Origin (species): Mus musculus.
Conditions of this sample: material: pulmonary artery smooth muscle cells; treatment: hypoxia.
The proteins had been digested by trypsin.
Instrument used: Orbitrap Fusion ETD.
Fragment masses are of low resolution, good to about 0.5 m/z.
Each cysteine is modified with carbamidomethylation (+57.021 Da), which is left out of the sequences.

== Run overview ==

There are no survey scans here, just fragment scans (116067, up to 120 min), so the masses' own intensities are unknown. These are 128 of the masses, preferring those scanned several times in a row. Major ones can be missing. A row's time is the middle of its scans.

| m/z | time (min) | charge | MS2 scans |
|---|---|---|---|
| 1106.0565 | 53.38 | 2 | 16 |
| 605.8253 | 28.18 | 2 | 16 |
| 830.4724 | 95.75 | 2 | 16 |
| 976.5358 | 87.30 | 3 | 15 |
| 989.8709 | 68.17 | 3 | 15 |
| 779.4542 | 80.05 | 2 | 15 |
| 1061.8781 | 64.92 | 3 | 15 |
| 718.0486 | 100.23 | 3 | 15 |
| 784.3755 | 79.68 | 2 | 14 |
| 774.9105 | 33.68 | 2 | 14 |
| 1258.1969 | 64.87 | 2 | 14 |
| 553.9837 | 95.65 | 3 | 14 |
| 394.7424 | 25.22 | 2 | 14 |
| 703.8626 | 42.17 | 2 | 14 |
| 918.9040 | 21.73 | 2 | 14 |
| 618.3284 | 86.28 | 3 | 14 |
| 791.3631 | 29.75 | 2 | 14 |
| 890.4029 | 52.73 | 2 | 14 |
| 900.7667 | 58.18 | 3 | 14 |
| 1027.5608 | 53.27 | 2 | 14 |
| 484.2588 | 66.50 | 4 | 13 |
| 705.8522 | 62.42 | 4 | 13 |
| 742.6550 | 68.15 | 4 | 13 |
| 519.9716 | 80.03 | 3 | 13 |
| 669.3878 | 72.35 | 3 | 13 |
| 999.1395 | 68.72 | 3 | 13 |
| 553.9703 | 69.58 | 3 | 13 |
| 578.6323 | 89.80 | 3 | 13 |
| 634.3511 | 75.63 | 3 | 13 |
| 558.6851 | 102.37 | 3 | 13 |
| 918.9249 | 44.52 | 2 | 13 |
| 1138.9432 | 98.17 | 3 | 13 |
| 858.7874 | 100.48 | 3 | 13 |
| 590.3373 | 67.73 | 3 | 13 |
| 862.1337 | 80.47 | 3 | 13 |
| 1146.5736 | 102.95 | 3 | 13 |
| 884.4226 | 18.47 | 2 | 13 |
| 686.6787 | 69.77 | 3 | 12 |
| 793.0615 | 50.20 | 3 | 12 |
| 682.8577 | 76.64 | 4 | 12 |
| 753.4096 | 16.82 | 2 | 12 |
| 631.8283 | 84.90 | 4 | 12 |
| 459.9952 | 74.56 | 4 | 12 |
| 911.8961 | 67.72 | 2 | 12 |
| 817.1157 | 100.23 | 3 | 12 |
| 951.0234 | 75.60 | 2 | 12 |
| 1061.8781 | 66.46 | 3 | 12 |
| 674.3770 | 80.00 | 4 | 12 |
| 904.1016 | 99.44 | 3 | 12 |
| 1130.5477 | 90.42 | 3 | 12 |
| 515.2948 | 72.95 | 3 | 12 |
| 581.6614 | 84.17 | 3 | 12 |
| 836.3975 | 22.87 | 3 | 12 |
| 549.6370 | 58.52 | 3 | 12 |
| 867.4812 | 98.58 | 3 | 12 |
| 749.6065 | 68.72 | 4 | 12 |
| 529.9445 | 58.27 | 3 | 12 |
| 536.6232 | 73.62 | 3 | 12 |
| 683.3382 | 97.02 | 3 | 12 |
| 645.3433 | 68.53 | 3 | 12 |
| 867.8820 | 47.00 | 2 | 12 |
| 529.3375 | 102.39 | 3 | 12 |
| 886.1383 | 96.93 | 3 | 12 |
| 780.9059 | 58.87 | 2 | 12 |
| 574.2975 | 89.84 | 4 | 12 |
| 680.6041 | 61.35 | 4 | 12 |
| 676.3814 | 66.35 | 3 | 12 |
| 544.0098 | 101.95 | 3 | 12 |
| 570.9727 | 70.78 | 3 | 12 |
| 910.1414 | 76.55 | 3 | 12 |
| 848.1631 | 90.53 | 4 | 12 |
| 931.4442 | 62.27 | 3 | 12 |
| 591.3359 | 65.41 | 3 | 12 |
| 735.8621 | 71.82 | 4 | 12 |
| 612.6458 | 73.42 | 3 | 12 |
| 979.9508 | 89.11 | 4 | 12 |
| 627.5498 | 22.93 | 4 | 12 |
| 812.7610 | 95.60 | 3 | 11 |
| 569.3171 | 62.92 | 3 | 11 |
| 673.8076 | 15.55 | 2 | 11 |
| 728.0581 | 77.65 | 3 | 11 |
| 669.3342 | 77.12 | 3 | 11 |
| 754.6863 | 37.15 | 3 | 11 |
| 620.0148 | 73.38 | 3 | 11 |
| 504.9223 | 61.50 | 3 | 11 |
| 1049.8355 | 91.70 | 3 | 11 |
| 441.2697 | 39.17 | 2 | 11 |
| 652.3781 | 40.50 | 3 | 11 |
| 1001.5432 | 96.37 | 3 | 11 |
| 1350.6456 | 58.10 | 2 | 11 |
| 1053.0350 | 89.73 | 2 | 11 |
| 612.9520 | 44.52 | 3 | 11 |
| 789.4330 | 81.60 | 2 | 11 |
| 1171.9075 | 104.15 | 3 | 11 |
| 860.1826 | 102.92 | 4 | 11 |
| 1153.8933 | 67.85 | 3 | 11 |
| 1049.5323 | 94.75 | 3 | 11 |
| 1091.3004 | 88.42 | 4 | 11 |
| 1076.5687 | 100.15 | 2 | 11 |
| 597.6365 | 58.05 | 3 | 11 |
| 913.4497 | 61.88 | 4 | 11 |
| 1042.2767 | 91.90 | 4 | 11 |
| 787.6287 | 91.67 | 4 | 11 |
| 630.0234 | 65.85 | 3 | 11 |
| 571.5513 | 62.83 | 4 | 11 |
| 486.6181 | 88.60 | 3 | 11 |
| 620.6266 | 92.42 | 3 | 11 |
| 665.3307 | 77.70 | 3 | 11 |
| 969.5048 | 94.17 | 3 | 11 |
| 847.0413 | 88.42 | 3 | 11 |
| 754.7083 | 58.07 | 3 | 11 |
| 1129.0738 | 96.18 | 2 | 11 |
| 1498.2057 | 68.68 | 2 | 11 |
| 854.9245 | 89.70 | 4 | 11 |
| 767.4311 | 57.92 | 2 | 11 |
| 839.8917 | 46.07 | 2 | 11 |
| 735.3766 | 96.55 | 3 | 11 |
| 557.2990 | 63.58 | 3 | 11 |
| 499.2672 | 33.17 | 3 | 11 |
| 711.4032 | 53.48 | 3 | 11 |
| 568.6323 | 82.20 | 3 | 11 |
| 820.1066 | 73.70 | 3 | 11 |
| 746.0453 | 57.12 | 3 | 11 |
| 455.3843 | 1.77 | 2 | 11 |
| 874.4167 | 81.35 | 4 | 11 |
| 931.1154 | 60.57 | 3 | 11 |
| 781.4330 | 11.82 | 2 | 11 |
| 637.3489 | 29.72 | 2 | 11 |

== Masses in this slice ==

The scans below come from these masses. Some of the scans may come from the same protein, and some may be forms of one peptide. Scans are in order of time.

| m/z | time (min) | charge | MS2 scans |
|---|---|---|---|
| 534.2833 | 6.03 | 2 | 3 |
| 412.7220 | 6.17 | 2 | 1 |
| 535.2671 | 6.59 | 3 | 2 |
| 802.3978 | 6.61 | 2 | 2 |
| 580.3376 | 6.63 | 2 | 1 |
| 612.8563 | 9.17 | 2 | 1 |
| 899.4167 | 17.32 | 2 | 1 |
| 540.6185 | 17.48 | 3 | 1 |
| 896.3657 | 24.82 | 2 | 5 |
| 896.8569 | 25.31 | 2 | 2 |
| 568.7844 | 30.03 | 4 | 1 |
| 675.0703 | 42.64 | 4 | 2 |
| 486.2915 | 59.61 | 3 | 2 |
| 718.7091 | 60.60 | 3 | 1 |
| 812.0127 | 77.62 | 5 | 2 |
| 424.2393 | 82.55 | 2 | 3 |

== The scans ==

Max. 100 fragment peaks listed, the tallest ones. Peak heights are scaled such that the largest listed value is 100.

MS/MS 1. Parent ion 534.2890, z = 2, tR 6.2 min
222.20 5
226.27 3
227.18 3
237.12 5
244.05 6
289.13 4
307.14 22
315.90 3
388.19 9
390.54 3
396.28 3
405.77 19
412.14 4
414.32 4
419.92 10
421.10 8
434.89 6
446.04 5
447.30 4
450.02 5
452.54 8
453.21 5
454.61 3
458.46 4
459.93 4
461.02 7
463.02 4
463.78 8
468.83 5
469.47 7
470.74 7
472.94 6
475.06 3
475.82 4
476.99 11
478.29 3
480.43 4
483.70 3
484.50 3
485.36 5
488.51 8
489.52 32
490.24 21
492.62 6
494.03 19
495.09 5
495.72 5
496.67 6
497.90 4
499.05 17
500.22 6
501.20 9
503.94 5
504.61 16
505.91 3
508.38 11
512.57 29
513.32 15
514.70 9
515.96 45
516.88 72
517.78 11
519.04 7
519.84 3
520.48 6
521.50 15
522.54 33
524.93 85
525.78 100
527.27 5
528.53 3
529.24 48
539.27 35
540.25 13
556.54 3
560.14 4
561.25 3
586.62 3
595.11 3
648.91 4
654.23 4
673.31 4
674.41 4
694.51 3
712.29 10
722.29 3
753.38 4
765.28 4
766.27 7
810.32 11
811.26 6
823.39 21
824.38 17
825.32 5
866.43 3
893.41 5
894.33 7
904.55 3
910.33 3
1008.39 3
Likeliest peptide: SRAVDHVQR (strong)
Explained peaks: 244.05 b2; 396.28 b4-H2O; 414.32 b4; 501.20 a5; 524.93 precursor-H2O 2+; 529.24 b5; 539.27 y4; 540.25 y4 M+1; 654.23 y5; 753.38 y6; 765.28 b7; 893.41 b8

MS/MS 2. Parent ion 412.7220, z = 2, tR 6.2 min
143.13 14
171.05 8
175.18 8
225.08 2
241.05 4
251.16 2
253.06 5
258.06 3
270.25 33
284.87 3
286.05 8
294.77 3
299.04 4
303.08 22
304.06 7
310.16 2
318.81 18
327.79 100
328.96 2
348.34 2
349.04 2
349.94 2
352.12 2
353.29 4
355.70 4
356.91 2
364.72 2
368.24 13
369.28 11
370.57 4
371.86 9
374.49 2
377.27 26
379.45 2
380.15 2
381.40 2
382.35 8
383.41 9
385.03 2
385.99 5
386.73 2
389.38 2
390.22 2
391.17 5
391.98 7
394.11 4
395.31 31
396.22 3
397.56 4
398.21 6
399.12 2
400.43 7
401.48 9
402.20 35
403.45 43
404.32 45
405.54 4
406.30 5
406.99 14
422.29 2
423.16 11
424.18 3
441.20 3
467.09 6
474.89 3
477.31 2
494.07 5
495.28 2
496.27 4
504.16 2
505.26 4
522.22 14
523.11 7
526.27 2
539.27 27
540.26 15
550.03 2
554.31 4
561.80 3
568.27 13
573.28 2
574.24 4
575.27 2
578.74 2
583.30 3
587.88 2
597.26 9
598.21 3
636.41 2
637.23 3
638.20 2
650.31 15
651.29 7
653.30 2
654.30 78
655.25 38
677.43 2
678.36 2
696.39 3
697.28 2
Compared with scan 1, this peptide measures about 243.13 Da lighter. The peaks in common include scan 1's y4 and y5. Moved by the same mass: scan 1's b4 to 171.05 (b2 here), b5 to 286.05 (b3 here), b7 to 522.22 (b5 here), b8 to 650.31 (b6 here).
Likeliest peptide: AVDHVQR (very strong)
Explained peaks: 143.13 a2; 171.05 b2; 175.18 y1; 258.06 a3; 270.25 y4 2+; 286.05 b3; 303.08 y2; 318.81 y5-H2O 2+; 327.79 y5 2+; 377.27 y6 2+; 402.20 y3; 403.45 precursor-H2O 2+; 423.16 b4; 424.18 b4 M+1; 522.22 b5; 539.27 y4; 637.23 y5-NH3; 650.31 b6; 651.29 b6 M+1; 654.30 y5; 655.25 y5 M+1

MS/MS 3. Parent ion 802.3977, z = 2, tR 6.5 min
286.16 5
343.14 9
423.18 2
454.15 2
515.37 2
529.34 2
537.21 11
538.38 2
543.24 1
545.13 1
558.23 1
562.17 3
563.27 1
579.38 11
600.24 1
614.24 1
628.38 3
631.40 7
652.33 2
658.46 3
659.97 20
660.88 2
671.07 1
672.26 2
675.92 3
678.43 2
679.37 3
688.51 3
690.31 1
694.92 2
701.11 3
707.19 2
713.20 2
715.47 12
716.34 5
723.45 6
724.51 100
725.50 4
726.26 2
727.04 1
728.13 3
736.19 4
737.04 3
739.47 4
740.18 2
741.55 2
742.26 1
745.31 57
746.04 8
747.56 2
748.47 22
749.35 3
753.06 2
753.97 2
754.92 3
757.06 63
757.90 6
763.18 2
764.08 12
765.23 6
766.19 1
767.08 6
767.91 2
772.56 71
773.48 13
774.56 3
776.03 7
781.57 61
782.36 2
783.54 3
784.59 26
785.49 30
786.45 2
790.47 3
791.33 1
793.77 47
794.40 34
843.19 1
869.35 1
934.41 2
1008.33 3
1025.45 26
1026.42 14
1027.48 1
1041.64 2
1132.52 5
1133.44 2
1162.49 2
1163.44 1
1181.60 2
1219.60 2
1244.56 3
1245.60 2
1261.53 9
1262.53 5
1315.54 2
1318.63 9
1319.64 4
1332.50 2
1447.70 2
Likeliest peptide: REHRPPCAQEAPR (very strong)
Explained peaks: 286.16 b2; 343.14 y3; 562.17 b4-NH3; 563.27 b4-NH3 M+1; 579.38 b4; 659.97 y11 2+; 715.47 b12 2+ or y12-H2O 2+; 724.51 y12 2+; 793.77 precursor-H2O 2+; 1025.45 y9; 1026.42 y9 M+1; 1132.52 b9; 1133.44 b9 M+1; 1244.56 b10-NH3; 1245.60 b10-NH3 M+1; 1261.53 b10; 1262.53 b10 M+1; 1318.63 y11; 1319.64 y11 M+1

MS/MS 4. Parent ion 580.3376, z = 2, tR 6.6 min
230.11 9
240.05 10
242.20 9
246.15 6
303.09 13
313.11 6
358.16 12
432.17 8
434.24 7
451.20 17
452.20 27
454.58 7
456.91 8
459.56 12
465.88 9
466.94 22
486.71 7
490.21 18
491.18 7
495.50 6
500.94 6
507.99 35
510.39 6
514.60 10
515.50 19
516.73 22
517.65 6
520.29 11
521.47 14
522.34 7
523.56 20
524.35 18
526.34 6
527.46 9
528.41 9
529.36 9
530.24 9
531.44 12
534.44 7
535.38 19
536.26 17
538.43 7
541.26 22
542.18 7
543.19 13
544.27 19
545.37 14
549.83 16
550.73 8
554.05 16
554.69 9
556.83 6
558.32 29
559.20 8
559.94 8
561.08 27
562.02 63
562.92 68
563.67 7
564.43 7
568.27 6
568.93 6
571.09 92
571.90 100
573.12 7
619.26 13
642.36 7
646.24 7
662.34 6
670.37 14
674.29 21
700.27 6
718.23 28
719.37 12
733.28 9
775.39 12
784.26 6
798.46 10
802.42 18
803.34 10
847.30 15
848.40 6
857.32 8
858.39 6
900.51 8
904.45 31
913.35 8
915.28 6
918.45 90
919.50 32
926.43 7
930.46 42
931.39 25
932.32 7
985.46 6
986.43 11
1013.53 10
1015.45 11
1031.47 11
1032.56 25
Likeliest peptide: LKAEVEKQSK (very strong)
Explained peaks: 242.20 b2; 313.11 b3; 490.21 y4; 491.18 y4 M+1; 541.26 b5; 542.18 b5 M+1; 571.09 precursor-H2O 2+; 619.26 y5; 642.36 a6; 670.37 b6; 700.27 y6-H2O; 718.23 y6; 719.37 y6 M+1; 798.46 b7; 847.30 y7; 848.40 y7 M+1; 900.51 y8-H2O; 918.45 y8; 919.50 y8 M+1; 926.43 b8; 1013.53 b9

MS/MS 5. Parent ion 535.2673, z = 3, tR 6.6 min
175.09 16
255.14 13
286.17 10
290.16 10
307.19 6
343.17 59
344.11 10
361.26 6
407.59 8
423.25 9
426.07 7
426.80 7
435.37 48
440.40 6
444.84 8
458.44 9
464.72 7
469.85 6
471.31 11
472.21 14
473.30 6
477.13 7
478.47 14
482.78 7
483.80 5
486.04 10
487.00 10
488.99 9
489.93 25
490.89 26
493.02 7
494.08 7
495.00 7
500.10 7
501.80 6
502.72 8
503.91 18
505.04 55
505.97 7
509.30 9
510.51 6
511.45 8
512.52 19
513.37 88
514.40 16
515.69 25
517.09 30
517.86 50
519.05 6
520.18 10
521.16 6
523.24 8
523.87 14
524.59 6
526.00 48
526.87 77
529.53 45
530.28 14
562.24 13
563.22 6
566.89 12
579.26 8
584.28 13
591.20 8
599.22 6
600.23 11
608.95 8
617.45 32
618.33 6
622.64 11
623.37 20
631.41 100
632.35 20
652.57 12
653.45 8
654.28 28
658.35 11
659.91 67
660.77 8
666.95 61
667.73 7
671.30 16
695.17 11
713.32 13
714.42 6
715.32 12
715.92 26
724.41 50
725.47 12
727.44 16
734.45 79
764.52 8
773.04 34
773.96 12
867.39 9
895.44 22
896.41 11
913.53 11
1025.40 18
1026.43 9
The same neutral mass as scan 3, at another charge and at about the same time. Shared peaks include scan 3's b2, b4, y3, y9, y11 2+ and y12 2+.
Likeliest peptide: REHRPPCAQEAPR (very strong)
Explained peaks: 175.09 y1; 255.14 y2-NH3; 286.17 b2; 290.16 b4 2+; 343.17 y3; 423.25 b3; 464.72 y8 2+; 472.21 y4; 473.30 y4 M+1; 502.72 b8 2+; 513.37 y9 2+; 529.53 precursor-H2O 3+; 562.24 b4-NH3; 563.22 b4-NH3 M+1; 566.89 b9 2+; 579.26 b4; 600.23 y5; 631.41 b10 2+; 659.91 y11 2+; 666.95 b11 2+; 671.30 y6; 715.32 b12 2+ or y12-H2O 2+; 724.41 y12 2+; 1025.40 y9; 1026.43 y9 M+1

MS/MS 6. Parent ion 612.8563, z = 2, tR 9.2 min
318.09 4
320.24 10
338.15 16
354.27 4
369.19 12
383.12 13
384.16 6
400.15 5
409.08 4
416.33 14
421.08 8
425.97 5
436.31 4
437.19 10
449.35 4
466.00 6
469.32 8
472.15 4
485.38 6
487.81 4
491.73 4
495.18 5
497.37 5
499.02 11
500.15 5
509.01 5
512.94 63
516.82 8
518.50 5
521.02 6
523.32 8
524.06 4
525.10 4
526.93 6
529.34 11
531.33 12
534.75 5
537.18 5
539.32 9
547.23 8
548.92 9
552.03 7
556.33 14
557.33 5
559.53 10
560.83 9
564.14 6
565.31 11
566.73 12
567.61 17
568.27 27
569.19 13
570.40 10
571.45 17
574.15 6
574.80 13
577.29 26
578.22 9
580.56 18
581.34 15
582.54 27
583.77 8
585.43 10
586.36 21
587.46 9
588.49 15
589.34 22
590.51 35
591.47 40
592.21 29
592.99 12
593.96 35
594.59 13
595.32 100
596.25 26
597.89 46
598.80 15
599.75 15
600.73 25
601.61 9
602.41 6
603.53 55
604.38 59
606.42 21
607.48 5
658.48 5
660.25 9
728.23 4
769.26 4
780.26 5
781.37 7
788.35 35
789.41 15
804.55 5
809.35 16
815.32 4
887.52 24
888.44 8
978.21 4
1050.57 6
Likeliest peptide: SIHVKEDKIR (very strong)
Explained peaks: 320.24 b3-H2O; 338.15 b3; 416.33 y3; 437.19 b4; 512.94 y8 2+; 531.33 y4; 547.23 b5-H2O; 565.31 b5; 603.53 precursor-H2O 2+; 660.25 y5; 788.35 y6; 789.41 y6 M+1; 809.35 b7; 887.52 y7; 888.44 y7 M+1; 1050.57 b9

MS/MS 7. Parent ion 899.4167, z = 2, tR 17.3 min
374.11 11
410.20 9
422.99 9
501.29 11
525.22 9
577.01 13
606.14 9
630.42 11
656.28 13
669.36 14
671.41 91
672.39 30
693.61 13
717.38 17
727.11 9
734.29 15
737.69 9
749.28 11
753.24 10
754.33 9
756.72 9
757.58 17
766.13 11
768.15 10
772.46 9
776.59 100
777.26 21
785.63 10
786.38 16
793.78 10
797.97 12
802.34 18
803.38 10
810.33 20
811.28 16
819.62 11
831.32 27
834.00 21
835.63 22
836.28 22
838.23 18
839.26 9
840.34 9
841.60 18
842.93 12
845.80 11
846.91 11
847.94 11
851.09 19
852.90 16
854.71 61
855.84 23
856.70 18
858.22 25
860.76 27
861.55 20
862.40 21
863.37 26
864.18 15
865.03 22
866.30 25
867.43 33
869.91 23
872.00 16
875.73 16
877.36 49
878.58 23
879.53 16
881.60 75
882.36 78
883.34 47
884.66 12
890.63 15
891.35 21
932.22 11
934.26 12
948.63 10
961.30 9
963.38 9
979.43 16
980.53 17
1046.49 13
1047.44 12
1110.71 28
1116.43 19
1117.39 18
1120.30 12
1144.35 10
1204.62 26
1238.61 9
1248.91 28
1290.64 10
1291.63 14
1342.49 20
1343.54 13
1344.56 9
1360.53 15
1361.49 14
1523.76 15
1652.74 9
Likeliest peptide: MDTCSSHLNNSIYKK (very strong)
Explained peaks: 776.59 y13 2+; 834.00 y14 2+; 866.30 y7; 890.63 precursor-H2O 2+; 932.22 b8; 979.43 y8; 1046.49 b9; 1116.43 y9; 1290.64 y11; 1342.49 b12-H2O; 1360.53 b12; 1361.49 b12 M+1; 1523.76 b13

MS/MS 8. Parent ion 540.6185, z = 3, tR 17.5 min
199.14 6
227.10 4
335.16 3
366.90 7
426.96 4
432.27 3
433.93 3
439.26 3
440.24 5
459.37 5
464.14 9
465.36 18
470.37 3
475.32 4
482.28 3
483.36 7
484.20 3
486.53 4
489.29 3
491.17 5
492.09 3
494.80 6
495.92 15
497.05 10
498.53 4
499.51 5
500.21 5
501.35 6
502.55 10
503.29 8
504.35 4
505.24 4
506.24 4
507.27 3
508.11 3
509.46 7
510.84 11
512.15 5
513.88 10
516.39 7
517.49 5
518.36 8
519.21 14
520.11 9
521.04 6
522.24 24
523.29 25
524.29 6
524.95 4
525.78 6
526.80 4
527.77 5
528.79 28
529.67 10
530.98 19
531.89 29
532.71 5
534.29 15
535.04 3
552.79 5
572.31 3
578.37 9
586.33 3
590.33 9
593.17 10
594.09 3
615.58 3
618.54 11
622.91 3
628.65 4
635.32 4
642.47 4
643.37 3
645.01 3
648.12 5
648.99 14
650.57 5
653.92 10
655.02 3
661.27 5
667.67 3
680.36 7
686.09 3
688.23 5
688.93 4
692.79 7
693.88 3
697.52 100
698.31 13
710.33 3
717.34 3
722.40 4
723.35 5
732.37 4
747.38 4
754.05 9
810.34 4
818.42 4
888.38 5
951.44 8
Likeliest peptide: LLSAMKEDAAASKER (very strong)
Explained peaks: 227.10 b2; 432.27 y3; 465.36 y13 3+; 519.21 y4; 590.33 y5; 618.54 y11 2+; 653.92 y12 2+; 661.27 y6; 697.52 y13 2+; 732.37 y7; 754.05 y14 2+; 888.38 b8

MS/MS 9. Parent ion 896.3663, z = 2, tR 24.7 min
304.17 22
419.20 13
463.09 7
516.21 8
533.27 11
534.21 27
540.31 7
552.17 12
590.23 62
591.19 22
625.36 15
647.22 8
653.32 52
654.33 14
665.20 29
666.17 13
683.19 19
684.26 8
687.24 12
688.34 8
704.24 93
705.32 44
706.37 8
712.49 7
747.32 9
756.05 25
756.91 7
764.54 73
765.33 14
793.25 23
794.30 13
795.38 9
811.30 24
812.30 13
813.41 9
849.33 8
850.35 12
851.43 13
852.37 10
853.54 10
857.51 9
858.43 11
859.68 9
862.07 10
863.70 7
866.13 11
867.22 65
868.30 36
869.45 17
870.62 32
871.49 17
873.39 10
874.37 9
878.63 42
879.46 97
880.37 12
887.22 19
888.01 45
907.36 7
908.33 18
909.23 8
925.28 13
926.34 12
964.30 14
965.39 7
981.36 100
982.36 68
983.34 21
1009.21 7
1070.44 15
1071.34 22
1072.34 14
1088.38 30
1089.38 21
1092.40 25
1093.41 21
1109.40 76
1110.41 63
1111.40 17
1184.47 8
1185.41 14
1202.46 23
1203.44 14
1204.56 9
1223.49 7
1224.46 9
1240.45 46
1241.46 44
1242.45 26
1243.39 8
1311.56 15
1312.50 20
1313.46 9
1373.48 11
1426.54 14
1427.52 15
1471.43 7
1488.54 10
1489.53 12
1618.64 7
Likeliest peptide: TYTDAMQNYNGNDER (very strong)
Explained peaks: 304.17 y2; 419.20 y3; 463.09 b4-H2O; 516.21 y4-NH3; 533.27 y4; 534.21 b5-H2O; 552.17 b5; 590.23 y5; 591.19 y5 M+1; 665.20 b6-H2O; 666.17 b6-H2O M+1; 683.19 b6; 684.26 b6 M+1; 687.24 y6-NH3; 704.24 y6; 705.32 y6 M+1; 764.54 y13 2+; 793.25 b7-H2O; 811.30 b7; 812.30 b7 M+1; 849.33 y7-H2O; 867.22 y7; 868.30 y7 M+1; 887.22 precursor-H2O 2+; 907.36 b8-H2O; 908.33 b8-NH3; 909.23 b8-NH3 M+1; 925.28 b8; 964.30 y8-NH3; 965.39 y8-NH3 M+1; 981.36 y8; 982.36 y8 M+1; 1070.44 b9-H2O; 1071.34 b9-NH3; 1072.34 b9-NH3 M+1; 1088.38 b9; 1089.38 b9 M+1; 1092.40 y9-NH3; 1093.41 y9-NH3 M+1; 1109.40 y9; 1110.41 y9 M+1; 1184.47 b10-H2O; 1185.41 b10-NH3; 1202.46 b10; 1203.44 b10 M+1; 1223.49 y10-NH3; 1240.45 y10; 1241.46 y10 M+1; 1311.56 y11; 1373.48 b12; 1426.54 y12; 1427.52 y12 M+1; 1471.43 b13-NH3; 1488.54 b13

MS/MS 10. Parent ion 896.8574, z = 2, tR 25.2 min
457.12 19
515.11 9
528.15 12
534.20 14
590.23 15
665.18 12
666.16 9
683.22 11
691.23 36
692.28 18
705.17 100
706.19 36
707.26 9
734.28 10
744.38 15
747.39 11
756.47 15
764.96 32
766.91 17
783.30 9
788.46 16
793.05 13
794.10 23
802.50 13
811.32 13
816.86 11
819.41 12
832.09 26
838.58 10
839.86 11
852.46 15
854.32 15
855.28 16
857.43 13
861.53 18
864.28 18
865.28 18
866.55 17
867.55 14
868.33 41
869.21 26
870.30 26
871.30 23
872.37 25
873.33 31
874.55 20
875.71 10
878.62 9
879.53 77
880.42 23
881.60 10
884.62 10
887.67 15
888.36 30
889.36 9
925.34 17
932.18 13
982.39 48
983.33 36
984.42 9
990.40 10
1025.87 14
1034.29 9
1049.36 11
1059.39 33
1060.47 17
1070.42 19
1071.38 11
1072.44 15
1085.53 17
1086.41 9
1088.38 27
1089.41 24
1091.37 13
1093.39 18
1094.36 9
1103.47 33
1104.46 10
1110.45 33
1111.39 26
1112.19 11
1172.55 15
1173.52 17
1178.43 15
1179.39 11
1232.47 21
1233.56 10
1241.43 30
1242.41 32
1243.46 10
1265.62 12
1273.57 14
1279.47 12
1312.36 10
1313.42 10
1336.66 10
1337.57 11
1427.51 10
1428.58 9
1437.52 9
Against scan 9, the neutral mass is about 0.98 Da heavier. Shared peaks include that scan's b6, b7, b8, b9, y5 and y13 2+.
Likeliest peptide: TYTDAMQNYN(deam)GNDER (very strong)
Explained peaks: 534.20 b5-H2O; 590.23 y5; 665.18 b6-H2O; 683.22 b6; 705.17 y6; 706.19 y6 M+1; 764.96 y13 2+; 811.32 b7; 868.33 y7; 869.21 y7 M+1; 925.34 b8; 982.39 y8; 983.33 y8 M+1; 1070.42 b9-H2O; 1088.38 b9; 1093.39 y9-NH3; 1094.36 y9-NH3 M+1; 1110.45 y9; 1111.39 y9 M+1; 1241.43 y10; 1242.41 b11-H2O; 1427.51 y12; 1428.58 y12 M+1

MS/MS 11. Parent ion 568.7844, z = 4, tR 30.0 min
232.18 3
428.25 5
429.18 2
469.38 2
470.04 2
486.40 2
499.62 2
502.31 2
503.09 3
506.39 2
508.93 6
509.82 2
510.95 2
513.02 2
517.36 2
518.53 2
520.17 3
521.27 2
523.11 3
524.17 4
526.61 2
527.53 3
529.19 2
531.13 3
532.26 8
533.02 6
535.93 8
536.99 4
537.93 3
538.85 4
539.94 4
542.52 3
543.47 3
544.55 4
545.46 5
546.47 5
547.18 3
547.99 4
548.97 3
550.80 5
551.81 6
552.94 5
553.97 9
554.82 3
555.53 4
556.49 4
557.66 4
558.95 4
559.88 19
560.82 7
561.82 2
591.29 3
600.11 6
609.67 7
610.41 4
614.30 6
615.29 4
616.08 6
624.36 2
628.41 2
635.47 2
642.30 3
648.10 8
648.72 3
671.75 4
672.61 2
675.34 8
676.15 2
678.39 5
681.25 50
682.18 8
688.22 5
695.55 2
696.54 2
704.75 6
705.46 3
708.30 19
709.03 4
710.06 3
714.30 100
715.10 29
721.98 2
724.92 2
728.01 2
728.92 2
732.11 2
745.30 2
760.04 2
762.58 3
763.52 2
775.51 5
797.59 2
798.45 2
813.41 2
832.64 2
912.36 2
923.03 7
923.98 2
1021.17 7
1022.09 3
Likeliest peptide: IAKDRDNHCGLATAASYPVVN (very strong)
Explained peaks: 232.18 y2; 591.29 y5; 678.39 y6; 681.25 b19 3+; 714.30 b20 3+

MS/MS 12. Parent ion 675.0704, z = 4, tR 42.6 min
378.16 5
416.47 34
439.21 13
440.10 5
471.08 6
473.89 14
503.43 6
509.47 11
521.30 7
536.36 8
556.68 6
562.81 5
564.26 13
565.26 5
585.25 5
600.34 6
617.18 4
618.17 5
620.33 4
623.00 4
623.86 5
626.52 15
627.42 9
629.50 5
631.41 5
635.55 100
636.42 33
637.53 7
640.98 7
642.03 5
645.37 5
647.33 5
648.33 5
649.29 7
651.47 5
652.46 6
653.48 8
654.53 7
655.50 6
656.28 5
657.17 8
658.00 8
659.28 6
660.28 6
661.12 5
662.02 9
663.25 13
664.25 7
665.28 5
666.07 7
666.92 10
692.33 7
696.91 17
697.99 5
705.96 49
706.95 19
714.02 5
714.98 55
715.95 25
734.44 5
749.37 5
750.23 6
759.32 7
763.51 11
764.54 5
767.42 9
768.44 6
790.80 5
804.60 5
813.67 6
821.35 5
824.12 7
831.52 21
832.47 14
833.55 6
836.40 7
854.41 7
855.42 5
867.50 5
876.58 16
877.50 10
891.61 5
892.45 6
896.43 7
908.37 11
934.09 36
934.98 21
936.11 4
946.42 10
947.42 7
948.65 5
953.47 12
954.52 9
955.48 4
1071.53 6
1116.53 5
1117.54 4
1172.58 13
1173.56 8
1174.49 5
Likeliest peptide: AGDGRPCPTAESASAPPEDPNVNFLK (strong)
Explained peaks: 416.47 y7 2+; 439.21 b5-H2O; 440.10 b5-H2O M+1; 473.89 y8 2+; 521.30 y4; 536.36 b6-H2O; 620.33 y5; 635.55 y11 2+ or b13 2+; 714.98 b15 2+; 734.44 y6; 763.51 b16 2+; 831.52 y7; 832.47 y7 M+1; 876.58 b18 2+; 934.09 b19 2+; 946.42 y8; 947.42 y8 M+1; 1172.58 y10; 1173.56 y10 M+1

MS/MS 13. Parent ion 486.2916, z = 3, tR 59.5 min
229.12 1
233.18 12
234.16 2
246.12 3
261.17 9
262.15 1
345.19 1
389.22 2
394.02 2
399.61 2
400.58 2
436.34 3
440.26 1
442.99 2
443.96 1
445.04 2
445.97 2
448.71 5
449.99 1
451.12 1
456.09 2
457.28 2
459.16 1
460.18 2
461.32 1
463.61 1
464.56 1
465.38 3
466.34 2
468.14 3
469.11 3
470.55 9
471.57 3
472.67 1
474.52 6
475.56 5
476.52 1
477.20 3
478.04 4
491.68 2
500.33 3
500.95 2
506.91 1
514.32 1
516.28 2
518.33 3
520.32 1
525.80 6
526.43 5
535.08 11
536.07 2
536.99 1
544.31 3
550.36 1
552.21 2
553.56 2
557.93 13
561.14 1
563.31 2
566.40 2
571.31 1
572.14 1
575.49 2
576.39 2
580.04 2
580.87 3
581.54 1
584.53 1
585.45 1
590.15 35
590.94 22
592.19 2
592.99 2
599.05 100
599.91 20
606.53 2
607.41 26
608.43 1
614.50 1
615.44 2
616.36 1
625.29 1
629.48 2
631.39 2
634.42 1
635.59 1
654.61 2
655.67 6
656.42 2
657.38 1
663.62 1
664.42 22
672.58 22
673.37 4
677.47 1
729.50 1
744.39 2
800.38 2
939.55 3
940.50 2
Likeliest peptide: LFQEPLMLKIPK (very strong)
Explained peaks: 233.18 a2; 261.17 b2; 470.55 y8 2+; 500.33 b4-H2O; 518.33 b4; 535.08 y9 2+; 590.15 y10-H2O 2+; 599.05 y10 2+; 607.41 b10 2+; 672.58 y11 2+; 939.55 y8; 940.50 y8 M+1

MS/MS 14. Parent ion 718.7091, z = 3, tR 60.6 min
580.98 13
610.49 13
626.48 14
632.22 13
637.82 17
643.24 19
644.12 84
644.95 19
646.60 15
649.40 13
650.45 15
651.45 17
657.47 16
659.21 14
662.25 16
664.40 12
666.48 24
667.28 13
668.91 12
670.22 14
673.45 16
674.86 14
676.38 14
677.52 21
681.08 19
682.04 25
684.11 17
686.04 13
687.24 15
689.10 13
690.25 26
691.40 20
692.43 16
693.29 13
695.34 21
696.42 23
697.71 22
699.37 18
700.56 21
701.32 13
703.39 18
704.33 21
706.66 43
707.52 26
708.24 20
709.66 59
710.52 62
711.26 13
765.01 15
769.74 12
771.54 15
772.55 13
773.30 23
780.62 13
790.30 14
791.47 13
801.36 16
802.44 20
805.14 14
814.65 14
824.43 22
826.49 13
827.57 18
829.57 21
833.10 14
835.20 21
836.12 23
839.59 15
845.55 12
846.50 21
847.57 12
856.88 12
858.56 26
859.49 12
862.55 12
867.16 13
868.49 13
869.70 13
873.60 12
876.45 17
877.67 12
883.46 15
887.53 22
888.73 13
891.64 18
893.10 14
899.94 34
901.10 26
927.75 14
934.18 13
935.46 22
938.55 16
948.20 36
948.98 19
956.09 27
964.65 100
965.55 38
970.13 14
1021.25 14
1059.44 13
Likeliest peptide: LLEEQLQHEVASKMEELK (very strong)
Explained peaks: 610.49 b10 2+; 649.40 y5; 899.94 y15 2+; 935.46 y8; 948.20 b16 2+; 964.65 y16 2+; 1021.25 y17 2+

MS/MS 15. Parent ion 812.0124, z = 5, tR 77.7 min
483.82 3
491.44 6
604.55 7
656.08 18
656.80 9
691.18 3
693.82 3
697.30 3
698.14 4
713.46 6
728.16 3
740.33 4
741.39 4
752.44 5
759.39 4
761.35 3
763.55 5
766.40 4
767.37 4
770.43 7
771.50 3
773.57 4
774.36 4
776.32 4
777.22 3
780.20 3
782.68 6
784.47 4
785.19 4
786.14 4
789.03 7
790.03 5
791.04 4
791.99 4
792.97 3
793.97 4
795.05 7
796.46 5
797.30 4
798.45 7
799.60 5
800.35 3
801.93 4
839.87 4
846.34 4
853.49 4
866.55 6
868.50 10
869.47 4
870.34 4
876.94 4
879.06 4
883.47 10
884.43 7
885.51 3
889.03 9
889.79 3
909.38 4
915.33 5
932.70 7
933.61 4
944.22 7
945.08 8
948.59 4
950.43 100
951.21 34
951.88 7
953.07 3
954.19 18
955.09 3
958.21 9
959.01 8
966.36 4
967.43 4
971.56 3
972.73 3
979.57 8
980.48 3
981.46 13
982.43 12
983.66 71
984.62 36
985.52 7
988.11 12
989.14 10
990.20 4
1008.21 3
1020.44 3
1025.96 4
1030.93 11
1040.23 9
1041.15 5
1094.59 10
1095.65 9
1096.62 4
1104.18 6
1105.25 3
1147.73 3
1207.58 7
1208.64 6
Likeliest peptide: IIPTLEEGLQLPSPTATSQLPLESDAVECLNYQHYK selected as M+1 (moderate)
Explained peaks: 796.46 b7; 853.49 b8; 889.03 y23 3+; 950.43 y25 3+; 983.66 y16 2+; 988.11 y26 3+; 1040.23 y17 2+; 1094.59 b10

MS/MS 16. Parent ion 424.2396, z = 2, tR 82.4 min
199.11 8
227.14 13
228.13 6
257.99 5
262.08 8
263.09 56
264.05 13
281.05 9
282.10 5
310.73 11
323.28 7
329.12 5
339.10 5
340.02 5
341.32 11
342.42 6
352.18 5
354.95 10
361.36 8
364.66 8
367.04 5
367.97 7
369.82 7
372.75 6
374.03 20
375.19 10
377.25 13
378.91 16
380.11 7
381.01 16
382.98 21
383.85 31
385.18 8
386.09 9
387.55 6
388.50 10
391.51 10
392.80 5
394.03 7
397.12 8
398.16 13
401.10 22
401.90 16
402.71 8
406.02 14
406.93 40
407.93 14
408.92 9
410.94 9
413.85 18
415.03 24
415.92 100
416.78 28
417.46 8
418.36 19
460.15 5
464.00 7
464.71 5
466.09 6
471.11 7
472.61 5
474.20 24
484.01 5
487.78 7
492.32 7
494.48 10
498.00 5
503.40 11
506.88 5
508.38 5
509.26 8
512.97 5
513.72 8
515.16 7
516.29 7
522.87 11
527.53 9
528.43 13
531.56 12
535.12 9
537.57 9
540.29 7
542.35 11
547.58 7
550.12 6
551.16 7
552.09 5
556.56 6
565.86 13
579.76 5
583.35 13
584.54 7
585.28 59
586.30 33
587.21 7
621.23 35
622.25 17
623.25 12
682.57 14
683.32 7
Likeliest peptide: LIFPNPF (strong)
Explained peaks: 199.11 a2; 227.14 b2; 263.09 y2; 377.25 y3; 474.20 y4; 585.28 b5; 621.23 y5; 622.25 y5 M+1

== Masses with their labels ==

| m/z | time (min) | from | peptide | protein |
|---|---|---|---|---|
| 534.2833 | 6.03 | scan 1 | SRAVDHVQR | Tspan7 |
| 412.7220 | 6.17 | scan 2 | AVDHVQR | Tspan7 |
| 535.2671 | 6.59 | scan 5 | REHRPPCAQEAPR | Sqstm1 |
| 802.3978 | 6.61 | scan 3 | REHRPPCAQEAPR | Sqstm1 |
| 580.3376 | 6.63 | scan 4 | LKAEVEKQSK | Tmco1 |
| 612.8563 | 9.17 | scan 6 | SIHVKEDKIR | a variant or close relative of Ktn1 |
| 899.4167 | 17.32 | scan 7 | MDTCSSHLNNSIYKK | F2r |
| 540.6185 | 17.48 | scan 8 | LLSAMKEDAAASKER | Ktn1 |
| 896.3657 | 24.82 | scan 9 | TYTDAMQNYNGNDER | Tspan7 |
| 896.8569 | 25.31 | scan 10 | TYTDAMQNYN(deam)GNDER | Tspan7 |
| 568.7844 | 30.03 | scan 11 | IAKDRDNHCGLATAASYPVVN | Ctsl |
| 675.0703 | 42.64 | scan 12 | AGDGRPCPTAESASAPPEDPNVNFLK | Sqstm1 |
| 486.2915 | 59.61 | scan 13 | LFQEPLMLKIPK | Ctsl |
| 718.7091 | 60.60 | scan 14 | LLEEQLQHEVASKMEELK | Ktn1 |
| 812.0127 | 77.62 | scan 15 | IIPTLEEGLQLPSPTATSQLPLESDAVECLNYQHYK selected as M+1 (uncertain) | Hnrnpk, if the peptide is right |
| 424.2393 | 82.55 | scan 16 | LIFPNPF | Sqstm1 (or a close relative) |

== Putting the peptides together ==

- Scans 1, 2, 9 and 10: 3 peptides of Tetraspanin-7 (Tspan7, Q62283). These scans cover residues 123-146 of its 249 residues.
- Scans 3, 5, 12 and 16: 3 peptides of Sequestosome-1 (Sqstm1, Q64337). These scans cover residues 107-119, 166-172 and 213-238 of its 442 residues. 1 of the peptides could also come from a close relative.
- Scans 6, 8 and 14: 3 peptides of Kinectin (Ktn1, Q61595) or of its close relatives.
- Scans 11 and 13: 2 peptides of Procathepsin L (Ctsl, P06797). These scans cover residues 105-116 and 314-334 of its 334 residues.